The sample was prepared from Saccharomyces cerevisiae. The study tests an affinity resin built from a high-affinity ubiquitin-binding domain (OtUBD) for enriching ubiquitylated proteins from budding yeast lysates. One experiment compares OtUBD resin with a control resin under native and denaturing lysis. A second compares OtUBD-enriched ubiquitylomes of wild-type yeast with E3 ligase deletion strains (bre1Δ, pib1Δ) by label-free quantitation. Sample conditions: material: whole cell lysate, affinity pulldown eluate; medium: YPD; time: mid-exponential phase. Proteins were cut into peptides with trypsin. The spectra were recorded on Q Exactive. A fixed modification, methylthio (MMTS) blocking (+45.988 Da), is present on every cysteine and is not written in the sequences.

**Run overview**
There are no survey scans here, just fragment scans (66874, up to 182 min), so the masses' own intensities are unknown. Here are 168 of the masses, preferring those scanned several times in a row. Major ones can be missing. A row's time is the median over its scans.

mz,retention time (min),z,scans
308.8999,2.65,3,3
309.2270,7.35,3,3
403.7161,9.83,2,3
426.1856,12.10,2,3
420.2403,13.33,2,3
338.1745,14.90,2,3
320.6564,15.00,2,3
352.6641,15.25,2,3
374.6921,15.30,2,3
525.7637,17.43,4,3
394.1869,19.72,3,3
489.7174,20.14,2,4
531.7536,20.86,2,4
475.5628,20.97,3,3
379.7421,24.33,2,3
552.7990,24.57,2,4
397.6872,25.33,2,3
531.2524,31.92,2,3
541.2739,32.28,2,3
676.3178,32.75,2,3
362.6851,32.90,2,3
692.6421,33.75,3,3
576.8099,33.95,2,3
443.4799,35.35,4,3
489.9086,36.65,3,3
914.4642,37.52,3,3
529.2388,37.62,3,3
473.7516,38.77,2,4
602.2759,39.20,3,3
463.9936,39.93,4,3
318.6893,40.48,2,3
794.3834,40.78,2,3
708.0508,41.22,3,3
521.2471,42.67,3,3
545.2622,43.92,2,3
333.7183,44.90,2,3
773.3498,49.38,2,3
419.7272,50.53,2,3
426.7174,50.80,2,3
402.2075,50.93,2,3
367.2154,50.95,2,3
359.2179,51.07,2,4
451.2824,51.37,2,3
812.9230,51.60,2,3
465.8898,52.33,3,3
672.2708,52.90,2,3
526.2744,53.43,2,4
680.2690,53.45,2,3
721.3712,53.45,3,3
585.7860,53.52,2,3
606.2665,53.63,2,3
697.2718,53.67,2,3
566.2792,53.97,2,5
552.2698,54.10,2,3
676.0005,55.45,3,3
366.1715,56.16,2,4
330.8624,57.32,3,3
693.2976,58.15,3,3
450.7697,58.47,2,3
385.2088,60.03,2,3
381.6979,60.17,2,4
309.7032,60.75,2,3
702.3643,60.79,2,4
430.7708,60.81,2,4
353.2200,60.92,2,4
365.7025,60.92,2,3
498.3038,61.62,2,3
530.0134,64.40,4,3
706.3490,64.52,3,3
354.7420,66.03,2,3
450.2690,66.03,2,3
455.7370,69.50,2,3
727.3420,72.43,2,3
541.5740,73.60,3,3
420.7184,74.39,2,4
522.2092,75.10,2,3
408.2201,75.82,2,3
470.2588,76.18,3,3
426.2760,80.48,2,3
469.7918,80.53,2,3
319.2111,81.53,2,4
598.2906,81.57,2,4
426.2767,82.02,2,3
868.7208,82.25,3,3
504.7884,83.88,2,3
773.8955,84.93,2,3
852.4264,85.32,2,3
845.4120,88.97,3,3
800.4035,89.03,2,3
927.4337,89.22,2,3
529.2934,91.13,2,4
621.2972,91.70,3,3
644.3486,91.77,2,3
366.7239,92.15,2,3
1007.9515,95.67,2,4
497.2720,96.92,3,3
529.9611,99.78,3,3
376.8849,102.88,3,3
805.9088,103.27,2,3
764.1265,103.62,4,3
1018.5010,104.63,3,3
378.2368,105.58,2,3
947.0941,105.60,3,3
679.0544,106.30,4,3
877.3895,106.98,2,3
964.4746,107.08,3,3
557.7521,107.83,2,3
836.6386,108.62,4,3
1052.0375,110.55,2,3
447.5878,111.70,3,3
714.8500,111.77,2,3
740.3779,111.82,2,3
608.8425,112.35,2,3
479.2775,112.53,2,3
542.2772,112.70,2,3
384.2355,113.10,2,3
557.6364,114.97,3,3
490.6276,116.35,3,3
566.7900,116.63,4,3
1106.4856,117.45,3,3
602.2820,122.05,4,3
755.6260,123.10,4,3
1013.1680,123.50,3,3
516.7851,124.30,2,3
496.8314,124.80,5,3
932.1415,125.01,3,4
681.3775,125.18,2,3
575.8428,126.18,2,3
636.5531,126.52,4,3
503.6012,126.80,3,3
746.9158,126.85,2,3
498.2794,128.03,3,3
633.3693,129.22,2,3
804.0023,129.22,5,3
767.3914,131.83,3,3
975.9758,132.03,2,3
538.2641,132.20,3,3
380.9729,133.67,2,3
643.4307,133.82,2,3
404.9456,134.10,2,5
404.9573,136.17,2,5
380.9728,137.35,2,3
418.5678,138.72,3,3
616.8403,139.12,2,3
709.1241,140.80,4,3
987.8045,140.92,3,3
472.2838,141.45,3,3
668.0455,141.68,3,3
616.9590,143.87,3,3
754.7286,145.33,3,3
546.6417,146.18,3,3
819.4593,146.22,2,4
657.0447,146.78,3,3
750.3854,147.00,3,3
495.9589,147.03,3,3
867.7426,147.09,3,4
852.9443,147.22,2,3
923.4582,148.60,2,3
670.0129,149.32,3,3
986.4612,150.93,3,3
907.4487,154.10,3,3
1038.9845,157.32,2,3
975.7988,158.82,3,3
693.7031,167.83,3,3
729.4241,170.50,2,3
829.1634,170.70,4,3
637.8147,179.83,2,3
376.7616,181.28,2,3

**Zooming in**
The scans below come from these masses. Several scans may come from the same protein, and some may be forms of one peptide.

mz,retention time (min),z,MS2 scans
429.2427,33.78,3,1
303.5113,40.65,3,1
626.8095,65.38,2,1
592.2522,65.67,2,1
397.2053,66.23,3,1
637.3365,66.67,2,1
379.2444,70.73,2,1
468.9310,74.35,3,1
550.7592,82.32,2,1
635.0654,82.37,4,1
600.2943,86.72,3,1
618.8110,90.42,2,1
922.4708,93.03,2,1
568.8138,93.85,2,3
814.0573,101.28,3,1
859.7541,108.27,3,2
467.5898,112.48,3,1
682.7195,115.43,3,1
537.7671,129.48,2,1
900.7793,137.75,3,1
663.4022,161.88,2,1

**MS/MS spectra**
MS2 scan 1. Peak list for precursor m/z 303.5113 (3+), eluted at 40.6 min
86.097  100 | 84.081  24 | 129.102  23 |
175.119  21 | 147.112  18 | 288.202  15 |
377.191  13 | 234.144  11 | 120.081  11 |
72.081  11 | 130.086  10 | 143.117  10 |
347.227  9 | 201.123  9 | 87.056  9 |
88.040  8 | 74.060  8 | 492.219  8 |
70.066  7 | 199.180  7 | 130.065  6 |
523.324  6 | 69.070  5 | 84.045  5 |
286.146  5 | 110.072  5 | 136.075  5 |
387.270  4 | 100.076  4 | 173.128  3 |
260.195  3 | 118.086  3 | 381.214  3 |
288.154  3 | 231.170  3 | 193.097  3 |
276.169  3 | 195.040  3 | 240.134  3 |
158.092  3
Proposed peptide: NTGLTFKK 85%
Marked peaks: 147.112: y1; 74.060: y1^2; 523.324: y4; 129.102: y1-H2O; 130.086: y1-NH3; 87.056: a1; 84.081: imm(K-NH3); 86.097: imm(L/I); 120.081: imm(F)

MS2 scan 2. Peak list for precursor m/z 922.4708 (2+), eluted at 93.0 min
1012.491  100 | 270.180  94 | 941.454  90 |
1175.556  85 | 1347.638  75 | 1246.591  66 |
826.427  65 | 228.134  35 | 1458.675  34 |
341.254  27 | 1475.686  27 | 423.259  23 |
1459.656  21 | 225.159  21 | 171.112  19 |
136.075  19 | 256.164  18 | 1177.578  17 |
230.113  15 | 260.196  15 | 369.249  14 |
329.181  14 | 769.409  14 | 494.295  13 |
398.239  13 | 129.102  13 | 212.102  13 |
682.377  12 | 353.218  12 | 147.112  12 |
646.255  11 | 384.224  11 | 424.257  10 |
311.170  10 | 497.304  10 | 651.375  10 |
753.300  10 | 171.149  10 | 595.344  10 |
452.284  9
Proposed peptide: IGVVQTAYAN(+0.98)GSSTAYIK 99%
Marked peaks: 147.112: y1; 260.196: y2; 423.259: y3; 494.295: y4; 595.344: y5; 682.377: y6; 769.409: y7; 826.427: y8; 941.454: y9; 1012.491: y10; 1175.556: y11; 1246.591: y12; 1347.638: y13; 1475.686: y14; 171.112: b2; 270.180: b3; 369.249: b4; 497.304: b5; 129.102: y1-H2O; 1458.675: y14-NH3; 651.375: b7-H2O; 341.254: a4; 212.102: internal QT-H2O; 228.134: internal VQ; 230.113: internal QT; 256.164: internal GVV; 311.170: internal VQT-H2O; 329.181: internal VQT; 384.224: internal GVVQ; 136.075: imm(Y)

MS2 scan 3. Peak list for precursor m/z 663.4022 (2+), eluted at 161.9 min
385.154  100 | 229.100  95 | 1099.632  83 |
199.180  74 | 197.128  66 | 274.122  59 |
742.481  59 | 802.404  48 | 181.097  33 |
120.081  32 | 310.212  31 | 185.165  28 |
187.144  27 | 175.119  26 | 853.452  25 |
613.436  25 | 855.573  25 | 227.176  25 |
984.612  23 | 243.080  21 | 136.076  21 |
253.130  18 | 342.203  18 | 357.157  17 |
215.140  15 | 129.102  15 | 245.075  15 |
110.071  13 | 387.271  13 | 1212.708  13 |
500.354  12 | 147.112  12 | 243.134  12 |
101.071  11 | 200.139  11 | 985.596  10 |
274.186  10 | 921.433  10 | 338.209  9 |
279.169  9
Proposed peptide: LLDEIELLLVR 90%
Marked peaks: 175.119: y1; 274.186: y2; 387.271: y3; 500.354: y4; 613.436: y5; 742.481: y6; 855.573: y7; 984.612: y8; 1099.632: y9; 1212.708: y10; 227.176: b2; 342.203: b3; 199.180: a2

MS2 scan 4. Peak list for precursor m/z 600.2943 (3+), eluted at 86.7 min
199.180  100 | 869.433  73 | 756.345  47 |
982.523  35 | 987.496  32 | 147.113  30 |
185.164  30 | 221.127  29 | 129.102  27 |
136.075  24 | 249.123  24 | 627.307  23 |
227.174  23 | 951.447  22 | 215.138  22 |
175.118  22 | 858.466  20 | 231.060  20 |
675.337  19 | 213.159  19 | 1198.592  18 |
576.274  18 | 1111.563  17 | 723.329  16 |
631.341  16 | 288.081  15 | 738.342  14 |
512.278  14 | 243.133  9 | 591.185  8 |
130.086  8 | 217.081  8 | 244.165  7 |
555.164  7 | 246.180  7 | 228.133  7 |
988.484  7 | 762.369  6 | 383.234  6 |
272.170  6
Proposed peptide: LIDDGSSEILEDEHVK 99%
Marked peaks: 147.113: y1; 246.180: y2; 383.234: y3; 512.278: y4; 627.307: y5; 756.345: y6; 869.433: y7; 982.523: y8; 1111.563: y9; 1198.592: y10; 227.174: b2; 129.102: y1-H2O; 130.086: y1-NH3; 738.342: y6-H2O; 199.180: a2; 215.138: internal EI-CO; 217.081: internal SE; 231.060: internal DD; 243.133: internal EI; 288.081: internal DDG

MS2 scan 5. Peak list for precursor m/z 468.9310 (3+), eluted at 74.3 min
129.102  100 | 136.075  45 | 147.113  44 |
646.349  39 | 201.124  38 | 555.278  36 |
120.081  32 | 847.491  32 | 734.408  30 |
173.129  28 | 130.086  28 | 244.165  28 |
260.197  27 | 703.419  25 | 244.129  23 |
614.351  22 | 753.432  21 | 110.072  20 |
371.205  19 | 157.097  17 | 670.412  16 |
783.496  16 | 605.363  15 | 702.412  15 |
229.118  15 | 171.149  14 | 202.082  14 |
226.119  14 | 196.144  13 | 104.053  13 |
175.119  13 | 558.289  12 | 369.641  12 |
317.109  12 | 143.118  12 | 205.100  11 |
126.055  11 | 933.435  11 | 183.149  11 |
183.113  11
Proposed peptide: ISNDKLEVM(+15.99)VIK 99%
Marked peaks: 147.113: y1; 260.197: y2; 605.363: y5; 734.408: y6; 847.491: y7; 646.349: y11^2; 201.124: b2; 558.289: b5; 129.102: y1-H2O; 130.086: y1-NH3; 670.412: y6-CH4SO; 783.496: y7-CH4SO; 614.351: y11-CH4SO^2; 183.113: b2-H2O; 173.129: a2; 317.109: internal SND; 104.053: imm(M)

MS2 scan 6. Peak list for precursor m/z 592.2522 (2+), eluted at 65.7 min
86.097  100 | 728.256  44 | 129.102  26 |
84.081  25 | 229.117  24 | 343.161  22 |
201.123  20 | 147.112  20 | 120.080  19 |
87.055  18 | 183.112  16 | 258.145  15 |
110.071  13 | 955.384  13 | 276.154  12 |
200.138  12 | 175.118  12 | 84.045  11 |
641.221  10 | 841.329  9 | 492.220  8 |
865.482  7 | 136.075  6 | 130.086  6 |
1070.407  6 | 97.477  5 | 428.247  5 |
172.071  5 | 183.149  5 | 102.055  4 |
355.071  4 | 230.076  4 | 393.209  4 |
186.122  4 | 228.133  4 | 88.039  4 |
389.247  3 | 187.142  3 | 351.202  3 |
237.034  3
Proposed peptide: LDNISCTDEK 99%
Marked peaks: 147.112: y1; 276.154: y2; 641.221: y5; 728.256: y6; 955.384: y8; 1070.407: y9; 229.117: b2; 343.161: b3; 129.102: y1-H2O; 130.086: y1-NH3; 258.145: y2-H2O; 201.123: a2; 200.138: internal NI-CO; 228.133: internal NI; 230.076: internal DN; 237.034: internal SC; 84.045: imm(E-H2O); 84.081: imm(K-NH3); 86.097: imm(L/I); 87.055: imm(N); 88.039: imm(D); 102.055: imm(E)

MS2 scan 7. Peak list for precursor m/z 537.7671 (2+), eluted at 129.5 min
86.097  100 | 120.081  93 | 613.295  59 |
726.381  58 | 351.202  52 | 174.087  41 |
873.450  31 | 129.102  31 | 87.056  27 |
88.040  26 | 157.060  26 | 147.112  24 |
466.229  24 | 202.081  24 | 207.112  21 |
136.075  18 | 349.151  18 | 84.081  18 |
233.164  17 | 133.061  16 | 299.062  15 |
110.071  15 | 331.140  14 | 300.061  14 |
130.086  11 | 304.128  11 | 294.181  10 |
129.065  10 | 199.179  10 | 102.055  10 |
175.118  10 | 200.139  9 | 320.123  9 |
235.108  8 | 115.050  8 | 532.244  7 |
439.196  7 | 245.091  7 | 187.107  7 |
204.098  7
Proposed peptide: NSFLFDGFK 99%
Marked peaks: 147.112: y1; 294.181: y2; 351.202: y3; 466.229: y4; 613.295: y5; 726.381: y6; 873.450: y7; 202.081: b2; 349.151: b3; 129.102: y1-H2O; 130.086: y1-NH3; 331.140: b3-H2O; 87.056: a1; 174.087: a2; 207.112: internal SF-CO; 235.108: internal SF; 320.123: internal FDG; 84.081: imm(K-NH3); 86.097: imm(L/I); 88.040: imm(D); 120.081: imm(F)

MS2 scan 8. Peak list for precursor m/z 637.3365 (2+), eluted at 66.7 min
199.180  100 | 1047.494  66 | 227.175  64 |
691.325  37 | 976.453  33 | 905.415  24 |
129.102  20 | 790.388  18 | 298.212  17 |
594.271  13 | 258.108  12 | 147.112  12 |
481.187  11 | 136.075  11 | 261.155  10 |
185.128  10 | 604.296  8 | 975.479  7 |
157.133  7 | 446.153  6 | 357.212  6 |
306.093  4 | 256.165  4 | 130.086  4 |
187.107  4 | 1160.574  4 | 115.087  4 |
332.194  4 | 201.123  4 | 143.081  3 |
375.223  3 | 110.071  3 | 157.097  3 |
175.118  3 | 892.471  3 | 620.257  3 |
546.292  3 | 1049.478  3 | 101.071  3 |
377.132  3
Proposed peptide: LLAADVSNDEVK 99%
Marked peaks: 147.112: y1; 375.223: y3; 604.296: y5; 691.325: y6; 790.388: y7; 905.415: y8; 976.453: y9; 1047.494: y10; 1160.574: y11; 227.175: b2; 298.212: b3; 129.102: y1-H2O; 130.086: y1-NH3; 357.212: y3-H2O; 199.180: a2; 115.087: internal AA-CO; 143.081: internal AA; 157.133: internal LA-CO; 185.128: internal LA; 187.107: internal VS; 256.165: internal LAA; 258.108: internal AAD; 446.153: internal SNDE

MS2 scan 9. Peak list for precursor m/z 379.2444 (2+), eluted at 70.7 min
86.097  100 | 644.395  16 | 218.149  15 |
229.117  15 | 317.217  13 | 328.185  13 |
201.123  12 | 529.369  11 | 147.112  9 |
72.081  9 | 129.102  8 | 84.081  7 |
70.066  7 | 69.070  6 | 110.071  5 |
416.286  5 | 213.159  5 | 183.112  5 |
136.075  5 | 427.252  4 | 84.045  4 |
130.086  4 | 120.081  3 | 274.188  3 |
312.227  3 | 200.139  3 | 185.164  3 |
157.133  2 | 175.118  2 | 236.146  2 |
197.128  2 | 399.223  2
Proposed peptide: IDLVVAK 99%
Marked peaks: 147.112: y1; 218.149: y2; 317.217: y3; 416.286: y4; 529.369: y5; 644.395: y6; 229.117: b2; 129.102: y1-H2O; 130.086: y1-NH3; 200.139: y2-H2O; 201.123: a2; 185.164: internal LV-CO; 213.159: internal LV; 312.227: internal LVV; 328.185: internal DLV; 427.252: internal DLVV; 72.081: imm(V); 84.081: imm(K-NH3); 86.097: imm(L/I)

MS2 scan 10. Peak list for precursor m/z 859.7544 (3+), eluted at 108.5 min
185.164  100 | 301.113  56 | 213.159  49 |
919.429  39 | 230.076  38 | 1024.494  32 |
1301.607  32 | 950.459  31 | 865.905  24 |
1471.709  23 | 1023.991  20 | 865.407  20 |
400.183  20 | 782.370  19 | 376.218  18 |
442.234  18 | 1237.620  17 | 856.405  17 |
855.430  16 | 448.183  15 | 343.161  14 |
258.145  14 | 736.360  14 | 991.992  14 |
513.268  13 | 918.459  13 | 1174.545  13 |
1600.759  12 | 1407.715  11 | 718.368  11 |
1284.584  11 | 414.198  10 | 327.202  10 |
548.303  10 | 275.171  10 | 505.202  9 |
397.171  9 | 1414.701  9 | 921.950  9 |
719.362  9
Proposed peptide: VLDNSIYCKNSAFVEIGCLIVGK 30%
Marked peaks: 213.159: b2; 442.234: b4; 1600.759: b14; 865.407: b15^2; 921.950: b16^2; 950.459: b17^2; 718.368: y7-NH3; 1174.545: y21-NH3^2; 856.405: b15-H2O^2; 185.164: a2; 865.905: b15^2 13C

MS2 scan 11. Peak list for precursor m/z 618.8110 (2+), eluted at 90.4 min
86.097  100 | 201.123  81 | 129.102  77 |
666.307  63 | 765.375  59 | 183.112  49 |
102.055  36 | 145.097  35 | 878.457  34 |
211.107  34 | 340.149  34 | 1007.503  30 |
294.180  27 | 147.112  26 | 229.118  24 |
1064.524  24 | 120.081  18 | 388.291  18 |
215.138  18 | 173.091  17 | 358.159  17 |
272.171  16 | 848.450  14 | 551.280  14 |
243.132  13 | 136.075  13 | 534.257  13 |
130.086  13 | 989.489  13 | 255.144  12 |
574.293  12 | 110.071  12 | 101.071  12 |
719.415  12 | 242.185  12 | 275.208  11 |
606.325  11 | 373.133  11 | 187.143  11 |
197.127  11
Proposed peptide: TASEELMNTLK 95%
Marked peaks: 147.112: y1; 606.325: y5; 719.415: y6; 848.450: y7; 1064.524: y9; 173.091: b2; 129.102: y1-H2O; 130.086: y1-NH3; 242.185: y2-H2O; 145.097: a2; 86.097: imm(L/I); 102.055: imm(E)
Likely interfering peptide: EVELVDQEFK (2+, m/z 618.31): 229.118: b2; 294.180: y2; 358.159: b3; 551.280: y4; 666.307: y5; 765.375: y6; 878.457: y7; 1007.503: y8

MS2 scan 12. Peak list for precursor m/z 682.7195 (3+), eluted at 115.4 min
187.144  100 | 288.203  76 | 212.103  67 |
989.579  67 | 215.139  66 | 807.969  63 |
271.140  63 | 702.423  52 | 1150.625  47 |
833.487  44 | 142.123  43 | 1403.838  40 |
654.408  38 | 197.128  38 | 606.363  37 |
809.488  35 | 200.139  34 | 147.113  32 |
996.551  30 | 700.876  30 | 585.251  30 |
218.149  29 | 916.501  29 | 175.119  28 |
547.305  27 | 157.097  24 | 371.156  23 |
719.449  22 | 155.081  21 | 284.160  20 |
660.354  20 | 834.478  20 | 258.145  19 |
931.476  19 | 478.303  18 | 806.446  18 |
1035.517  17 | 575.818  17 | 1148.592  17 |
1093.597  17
Proposed peptide: LTSEPNPDLIRPPNILQK with an M+1 precursor 90%
Marked peaks: 147.113: y1; 809.488: y7; 1403.838: y12; 702.423: y12^2; 807.969: y14^2; 215.139: b2; 258.145: y2-NH3; 197.128: b2-H2O; 284.160: b3-H2O; 187.144: a2

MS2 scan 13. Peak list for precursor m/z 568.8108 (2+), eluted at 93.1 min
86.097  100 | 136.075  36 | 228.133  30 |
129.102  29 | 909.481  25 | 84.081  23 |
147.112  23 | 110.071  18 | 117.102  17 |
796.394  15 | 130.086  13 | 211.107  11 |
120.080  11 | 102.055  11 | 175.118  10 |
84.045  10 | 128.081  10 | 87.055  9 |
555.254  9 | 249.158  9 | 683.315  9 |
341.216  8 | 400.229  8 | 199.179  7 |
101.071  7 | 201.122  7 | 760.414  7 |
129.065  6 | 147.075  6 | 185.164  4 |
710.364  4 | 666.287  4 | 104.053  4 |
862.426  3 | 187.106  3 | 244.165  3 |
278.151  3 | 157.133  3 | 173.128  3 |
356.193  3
Proposed peptide: VQLIQNYMK 99%
Marked peaks: 147.112: y1; 278.151: y2; 555.254: y4; 683.315: y5; 796.394: y6; 909.481: y7; 228.133: b2; 341.216: b3; 129.102: y1-H2O; 130.086: y1-NH3; 666.287: y5-NH3; 211.107: b2-NH3; 356.193: internal IQN; 84.045: imm(Q-NH3); 84.081: imm(K-NH3); 86.097: imm(L/I); 87.055: imm(N); 101.071: imm(Q); 104.053: imm(M); 136.075: imm(Y)

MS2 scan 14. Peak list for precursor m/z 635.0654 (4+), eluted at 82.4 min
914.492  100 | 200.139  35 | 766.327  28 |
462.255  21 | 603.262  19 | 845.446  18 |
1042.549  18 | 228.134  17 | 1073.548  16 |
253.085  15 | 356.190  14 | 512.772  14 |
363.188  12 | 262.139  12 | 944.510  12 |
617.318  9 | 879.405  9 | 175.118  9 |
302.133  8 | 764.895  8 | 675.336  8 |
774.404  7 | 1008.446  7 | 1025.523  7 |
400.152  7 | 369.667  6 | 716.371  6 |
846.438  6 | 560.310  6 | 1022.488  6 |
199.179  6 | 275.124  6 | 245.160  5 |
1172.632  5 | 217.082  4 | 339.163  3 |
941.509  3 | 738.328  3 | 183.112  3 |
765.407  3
Proposed peptide: HHVNDYIEPGTTVEVAVDEQKR with an M+1 precursor 99%
Marked peaks: 175.118: y1; 560.310: y4; 675.336: y5; 774.404: y6; 845.446: y7; 944.510: y8; 1073.548: y9; 1172.632: y10; 716.371: y13^2; 764.895: y14^2; 275.124: b2; 603.262: b5; 302.133: b5^2; 766.327: b6; 879.405: b7; 1008.446: b8; 738.328: a6

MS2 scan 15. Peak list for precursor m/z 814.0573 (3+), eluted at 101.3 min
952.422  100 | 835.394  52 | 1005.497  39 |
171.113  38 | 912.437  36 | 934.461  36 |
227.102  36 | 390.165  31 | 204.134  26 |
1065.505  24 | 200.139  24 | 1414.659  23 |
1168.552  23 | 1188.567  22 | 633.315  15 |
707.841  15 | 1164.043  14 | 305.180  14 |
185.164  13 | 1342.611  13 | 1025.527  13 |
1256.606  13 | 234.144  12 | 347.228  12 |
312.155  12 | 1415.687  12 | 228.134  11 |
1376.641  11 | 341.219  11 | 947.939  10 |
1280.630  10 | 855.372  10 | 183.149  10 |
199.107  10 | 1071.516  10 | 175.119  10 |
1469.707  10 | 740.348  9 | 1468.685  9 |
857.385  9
Proposed peptide: IGEETVDEVSTSKIPDDYDLSK 90%
Marked peaks: 234.144: y2; 347.228: y3; 740.348: y6; 855.372: y7; 952.422: y8; 1065.505: y9; 1280.630: y11; 1164.043: y21^2; 171.113: b2

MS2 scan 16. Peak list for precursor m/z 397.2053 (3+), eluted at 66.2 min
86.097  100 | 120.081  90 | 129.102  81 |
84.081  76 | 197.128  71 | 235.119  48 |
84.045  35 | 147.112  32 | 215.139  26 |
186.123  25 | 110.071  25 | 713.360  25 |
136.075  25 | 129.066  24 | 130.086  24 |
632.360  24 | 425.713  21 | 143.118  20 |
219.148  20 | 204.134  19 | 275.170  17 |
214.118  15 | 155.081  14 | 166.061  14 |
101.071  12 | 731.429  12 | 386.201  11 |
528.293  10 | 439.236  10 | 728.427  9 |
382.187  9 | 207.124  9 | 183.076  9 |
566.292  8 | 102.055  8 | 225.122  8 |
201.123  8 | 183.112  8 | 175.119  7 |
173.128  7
Proposed peptide: EIPHFYQAGK 99%
Marked peaks: 147.112: y1; 204.134: y2; 275.170: y3; 566.292: y5; 713.360: y6; 425.713: y7^2; 129.102: y1-H2O; 130.086: y1-NH3; 186.123: y2-H2O; 386.201: y4-NH3; 225.122: b2-H2O; 102.055: a1; 215.139: a2; 129.066: internal AG; 207.124: internal PH-CO; 235.119: internal PH; 382.187: internal PHF; 84.045: imm(E-H2O); 84.081: imm(K-NH3); 86.097: imm(L/I); 101.071: imm(Q); 110.071: imm(H); 120.081: imm(F); 136.075: imm(Y)

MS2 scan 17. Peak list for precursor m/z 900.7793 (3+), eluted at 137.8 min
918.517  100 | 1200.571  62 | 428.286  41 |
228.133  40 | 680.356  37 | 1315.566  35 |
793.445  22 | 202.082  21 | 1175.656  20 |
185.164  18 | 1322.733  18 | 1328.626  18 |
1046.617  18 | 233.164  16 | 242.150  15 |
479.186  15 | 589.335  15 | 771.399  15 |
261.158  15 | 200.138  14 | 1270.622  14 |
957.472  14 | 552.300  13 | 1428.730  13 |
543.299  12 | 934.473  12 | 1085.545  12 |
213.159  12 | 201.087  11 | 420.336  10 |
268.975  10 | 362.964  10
Proposed peptide: LFTNIQAADNGQVQDEYIQEYIK 90%
Marked peaks: 552.300: y4; 680.356: y5; 793.445: y6; 1085.545: y8; 1200.571: y9; 1328.626: y10; 261.158: b2; 589.335: b5; 771.399: b7-NH3; 957.472: b9-NH3; 233.164: a2

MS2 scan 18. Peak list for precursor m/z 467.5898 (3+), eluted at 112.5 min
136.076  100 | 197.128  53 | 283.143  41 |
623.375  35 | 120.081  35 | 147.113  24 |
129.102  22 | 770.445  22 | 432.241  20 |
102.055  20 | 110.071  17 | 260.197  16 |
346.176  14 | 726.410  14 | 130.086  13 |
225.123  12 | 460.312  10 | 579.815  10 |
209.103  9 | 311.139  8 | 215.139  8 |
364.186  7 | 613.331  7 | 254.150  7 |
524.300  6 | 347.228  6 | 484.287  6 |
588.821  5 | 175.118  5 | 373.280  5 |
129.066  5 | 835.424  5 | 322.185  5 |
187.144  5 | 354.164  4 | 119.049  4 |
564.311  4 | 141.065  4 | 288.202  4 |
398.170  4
Proposed peptide: (-17.03)-QLELAHLEHSLK 99%
Marked peaks: 147.113: y1; 260.197: y2; 347.228: y3; 484.287: y4; 613.331: y5; 726.410: y6; 432.241: y7^2; 524.300: y9^2; 588.821: y10^2; 225.123: b2; 354.164: b3; 129.102: y1-H2O; 130.086: y1-NH3; 579.815: y10-H2O^2; 197.128: a2; 322.185: internal LAH; 102.055: imm(E); 110.071: imm(H)

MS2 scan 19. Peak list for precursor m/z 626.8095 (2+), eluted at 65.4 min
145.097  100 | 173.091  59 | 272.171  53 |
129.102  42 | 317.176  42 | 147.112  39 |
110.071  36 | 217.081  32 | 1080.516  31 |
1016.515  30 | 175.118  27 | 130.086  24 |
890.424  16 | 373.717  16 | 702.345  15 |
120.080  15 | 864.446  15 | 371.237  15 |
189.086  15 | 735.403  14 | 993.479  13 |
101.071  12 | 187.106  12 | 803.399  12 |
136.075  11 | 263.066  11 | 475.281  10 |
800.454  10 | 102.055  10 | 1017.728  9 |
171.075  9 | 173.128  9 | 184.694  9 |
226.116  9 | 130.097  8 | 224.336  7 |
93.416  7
Compared with scan 11, this peptide measures about 16.00 Da heavier. Recurring here: that scan's b2 and y1. Shifted by that mass: scan 11's y6 to 735.403, y7 to 864.446, y9 to 1080.516.
Proposed peptide: TASEELM(+15.99)NTLK 99%
Marked peaks: 147.112: y1; 475.281: y4; 735.403: y6; 864.446: y7; 993.479: y8; 1080.516: y9; 173.091: b2; 129.102: y1-H2O; 130.086: y1-NH3; 1016.515: y9-CH4SO; 145.097: a2; 102.055: imm(E)

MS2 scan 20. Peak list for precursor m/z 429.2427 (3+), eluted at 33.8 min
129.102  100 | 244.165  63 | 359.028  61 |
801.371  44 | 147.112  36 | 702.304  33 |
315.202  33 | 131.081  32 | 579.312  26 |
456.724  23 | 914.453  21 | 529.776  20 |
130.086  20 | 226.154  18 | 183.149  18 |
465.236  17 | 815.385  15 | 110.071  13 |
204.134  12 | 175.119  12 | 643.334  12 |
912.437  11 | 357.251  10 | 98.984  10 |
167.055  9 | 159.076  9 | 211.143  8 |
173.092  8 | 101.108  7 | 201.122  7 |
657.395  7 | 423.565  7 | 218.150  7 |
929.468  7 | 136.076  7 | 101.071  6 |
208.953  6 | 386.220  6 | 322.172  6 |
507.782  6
Proposed peptide: KVVDRESDIPK 99%
Marked peaks: 147.112: y1; 244.165: y2; 357.251: y3; 529.776: y9^2; 579.312: y10^2; 929.468: b8; 465.236: b8^2; 129.102: y1-H2O; 130.086: y1-NH3; 226.154: y2-H2O; 211.143: b2-NH3; 912.437: b8-NH3; 456.724: b8-NH3^2; 101.108: a1; 423.565: prec-NH3^3

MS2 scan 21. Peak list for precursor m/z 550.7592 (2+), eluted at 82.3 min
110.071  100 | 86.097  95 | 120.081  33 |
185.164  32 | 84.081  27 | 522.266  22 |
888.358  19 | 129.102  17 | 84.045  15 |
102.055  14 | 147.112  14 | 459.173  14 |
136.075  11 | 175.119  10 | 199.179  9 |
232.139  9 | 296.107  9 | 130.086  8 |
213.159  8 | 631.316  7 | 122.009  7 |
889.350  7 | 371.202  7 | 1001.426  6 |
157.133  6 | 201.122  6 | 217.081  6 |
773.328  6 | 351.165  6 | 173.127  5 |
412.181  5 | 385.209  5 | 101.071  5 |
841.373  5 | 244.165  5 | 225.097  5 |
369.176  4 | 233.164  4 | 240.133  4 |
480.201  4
Proposed peptide: VLDNSIYCK 99%
Marked peaks: 147.112: y1; 296.107: y2; 459.173: y3; 773.328: y6; 888.358: y7; 1001.426: y8; 213.159: b2; 129.102: y1-H2O; 130.086: y1-NH3; 185.164: a2; 84.081: imm(K-NH3); 86.097: imm(L/I); 136.075: imm(Y)

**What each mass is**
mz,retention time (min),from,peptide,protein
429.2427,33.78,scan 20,KVVDRESDIPK,PRE4
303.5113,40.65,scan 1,NTGLTFKK,PRE4
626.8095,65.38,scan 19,TASEELM(+15.99)NTLK,YNL040W
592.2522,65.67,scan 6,LDNISCTDEK,LSM2
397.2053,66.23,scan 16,EIPHFYQAGK,SEC8
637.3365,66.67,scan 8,LLAADVSNDEVK,TPS3
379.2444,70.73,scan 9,IDLVVAK,PCM1
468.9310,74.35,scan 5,ISNDKLEVM(+15.99)VIK,KAP122
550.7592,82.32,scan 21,VLDNSIYCK,KAP122
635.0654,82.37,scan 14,HHVNDYIEPGTTVEVAVDEQKR with an M+1 precursor,YNL040W
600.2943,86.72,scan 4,LIDDGSSEILEDEHVK,THP3
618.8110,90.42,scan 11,TASEELMNTLK,YNL040W
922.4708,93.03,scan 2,IGVVQTAYAN(+0.98)GSSTAYIK,PCM1
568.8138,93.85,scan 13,VQLIQNYMK,THP3
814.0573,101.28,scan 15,IGEETVDEVSTSKIPDDYDLSK,YNL040W
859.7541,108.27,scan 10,VLDNSIYCKNSAFVEIGCLIVGK (only a guess),"KAP122, if the peptide is right"
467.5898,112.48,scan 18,(-17.03)-QLELAHLEHSLK,PCM1
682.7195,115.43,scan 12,LTSEPNPDLIRPPNILQK with an M+1 precursor,THP3
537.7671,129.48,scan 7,NSFLFDGFK,YNL040W
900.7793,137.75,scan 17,LFTNIQAADNGQVQDEYIQEYIK,KAP122
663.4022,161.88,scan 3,LLDEIELLLVR,SEC8

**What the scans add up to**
- Scans 1 and 20: 2 peptides of Proteasome subunit beta type-7 (PRE4, P30657). These scans cover residues 190-200 and 236-243 of its 266 residues.
- Scans 2, 9 and 18: 3 peptides of Phosphoacetylglucosamine mutase (PCM1, P38628). These scans cover residues 334-363 and 507-513 of its 557 residues.
- Scans 3 and 16: 2 peptides of Exocyst complex component SEC8 (SEC8, P32855). These scans cover residues 444-454 and 724-733 of its 1065 residues.
- Scans 4, 12 and 13: 3 peptides of Protein THP3 (THP3, Q12049). These scans cover residues 203-220, 328-343 and 452-460 of its 470 residues.
- Scans 5, 17 and 21: 3 peptides of Importin beta-like protein KAP122 (KAP122, P32767). These scans cover residues 384-406, 652-663 and 811-819 of its 1081 residues. Scan 10 may belong here too.
- Scans 7, 11, 14, 15 and 19: 4 peptides of Putative alanyl-tRNA editing protein alaX (YNL040W, P53960). These scans cover residues 18-26, 97-118, 203-224 and 331-341 of its 456 residues.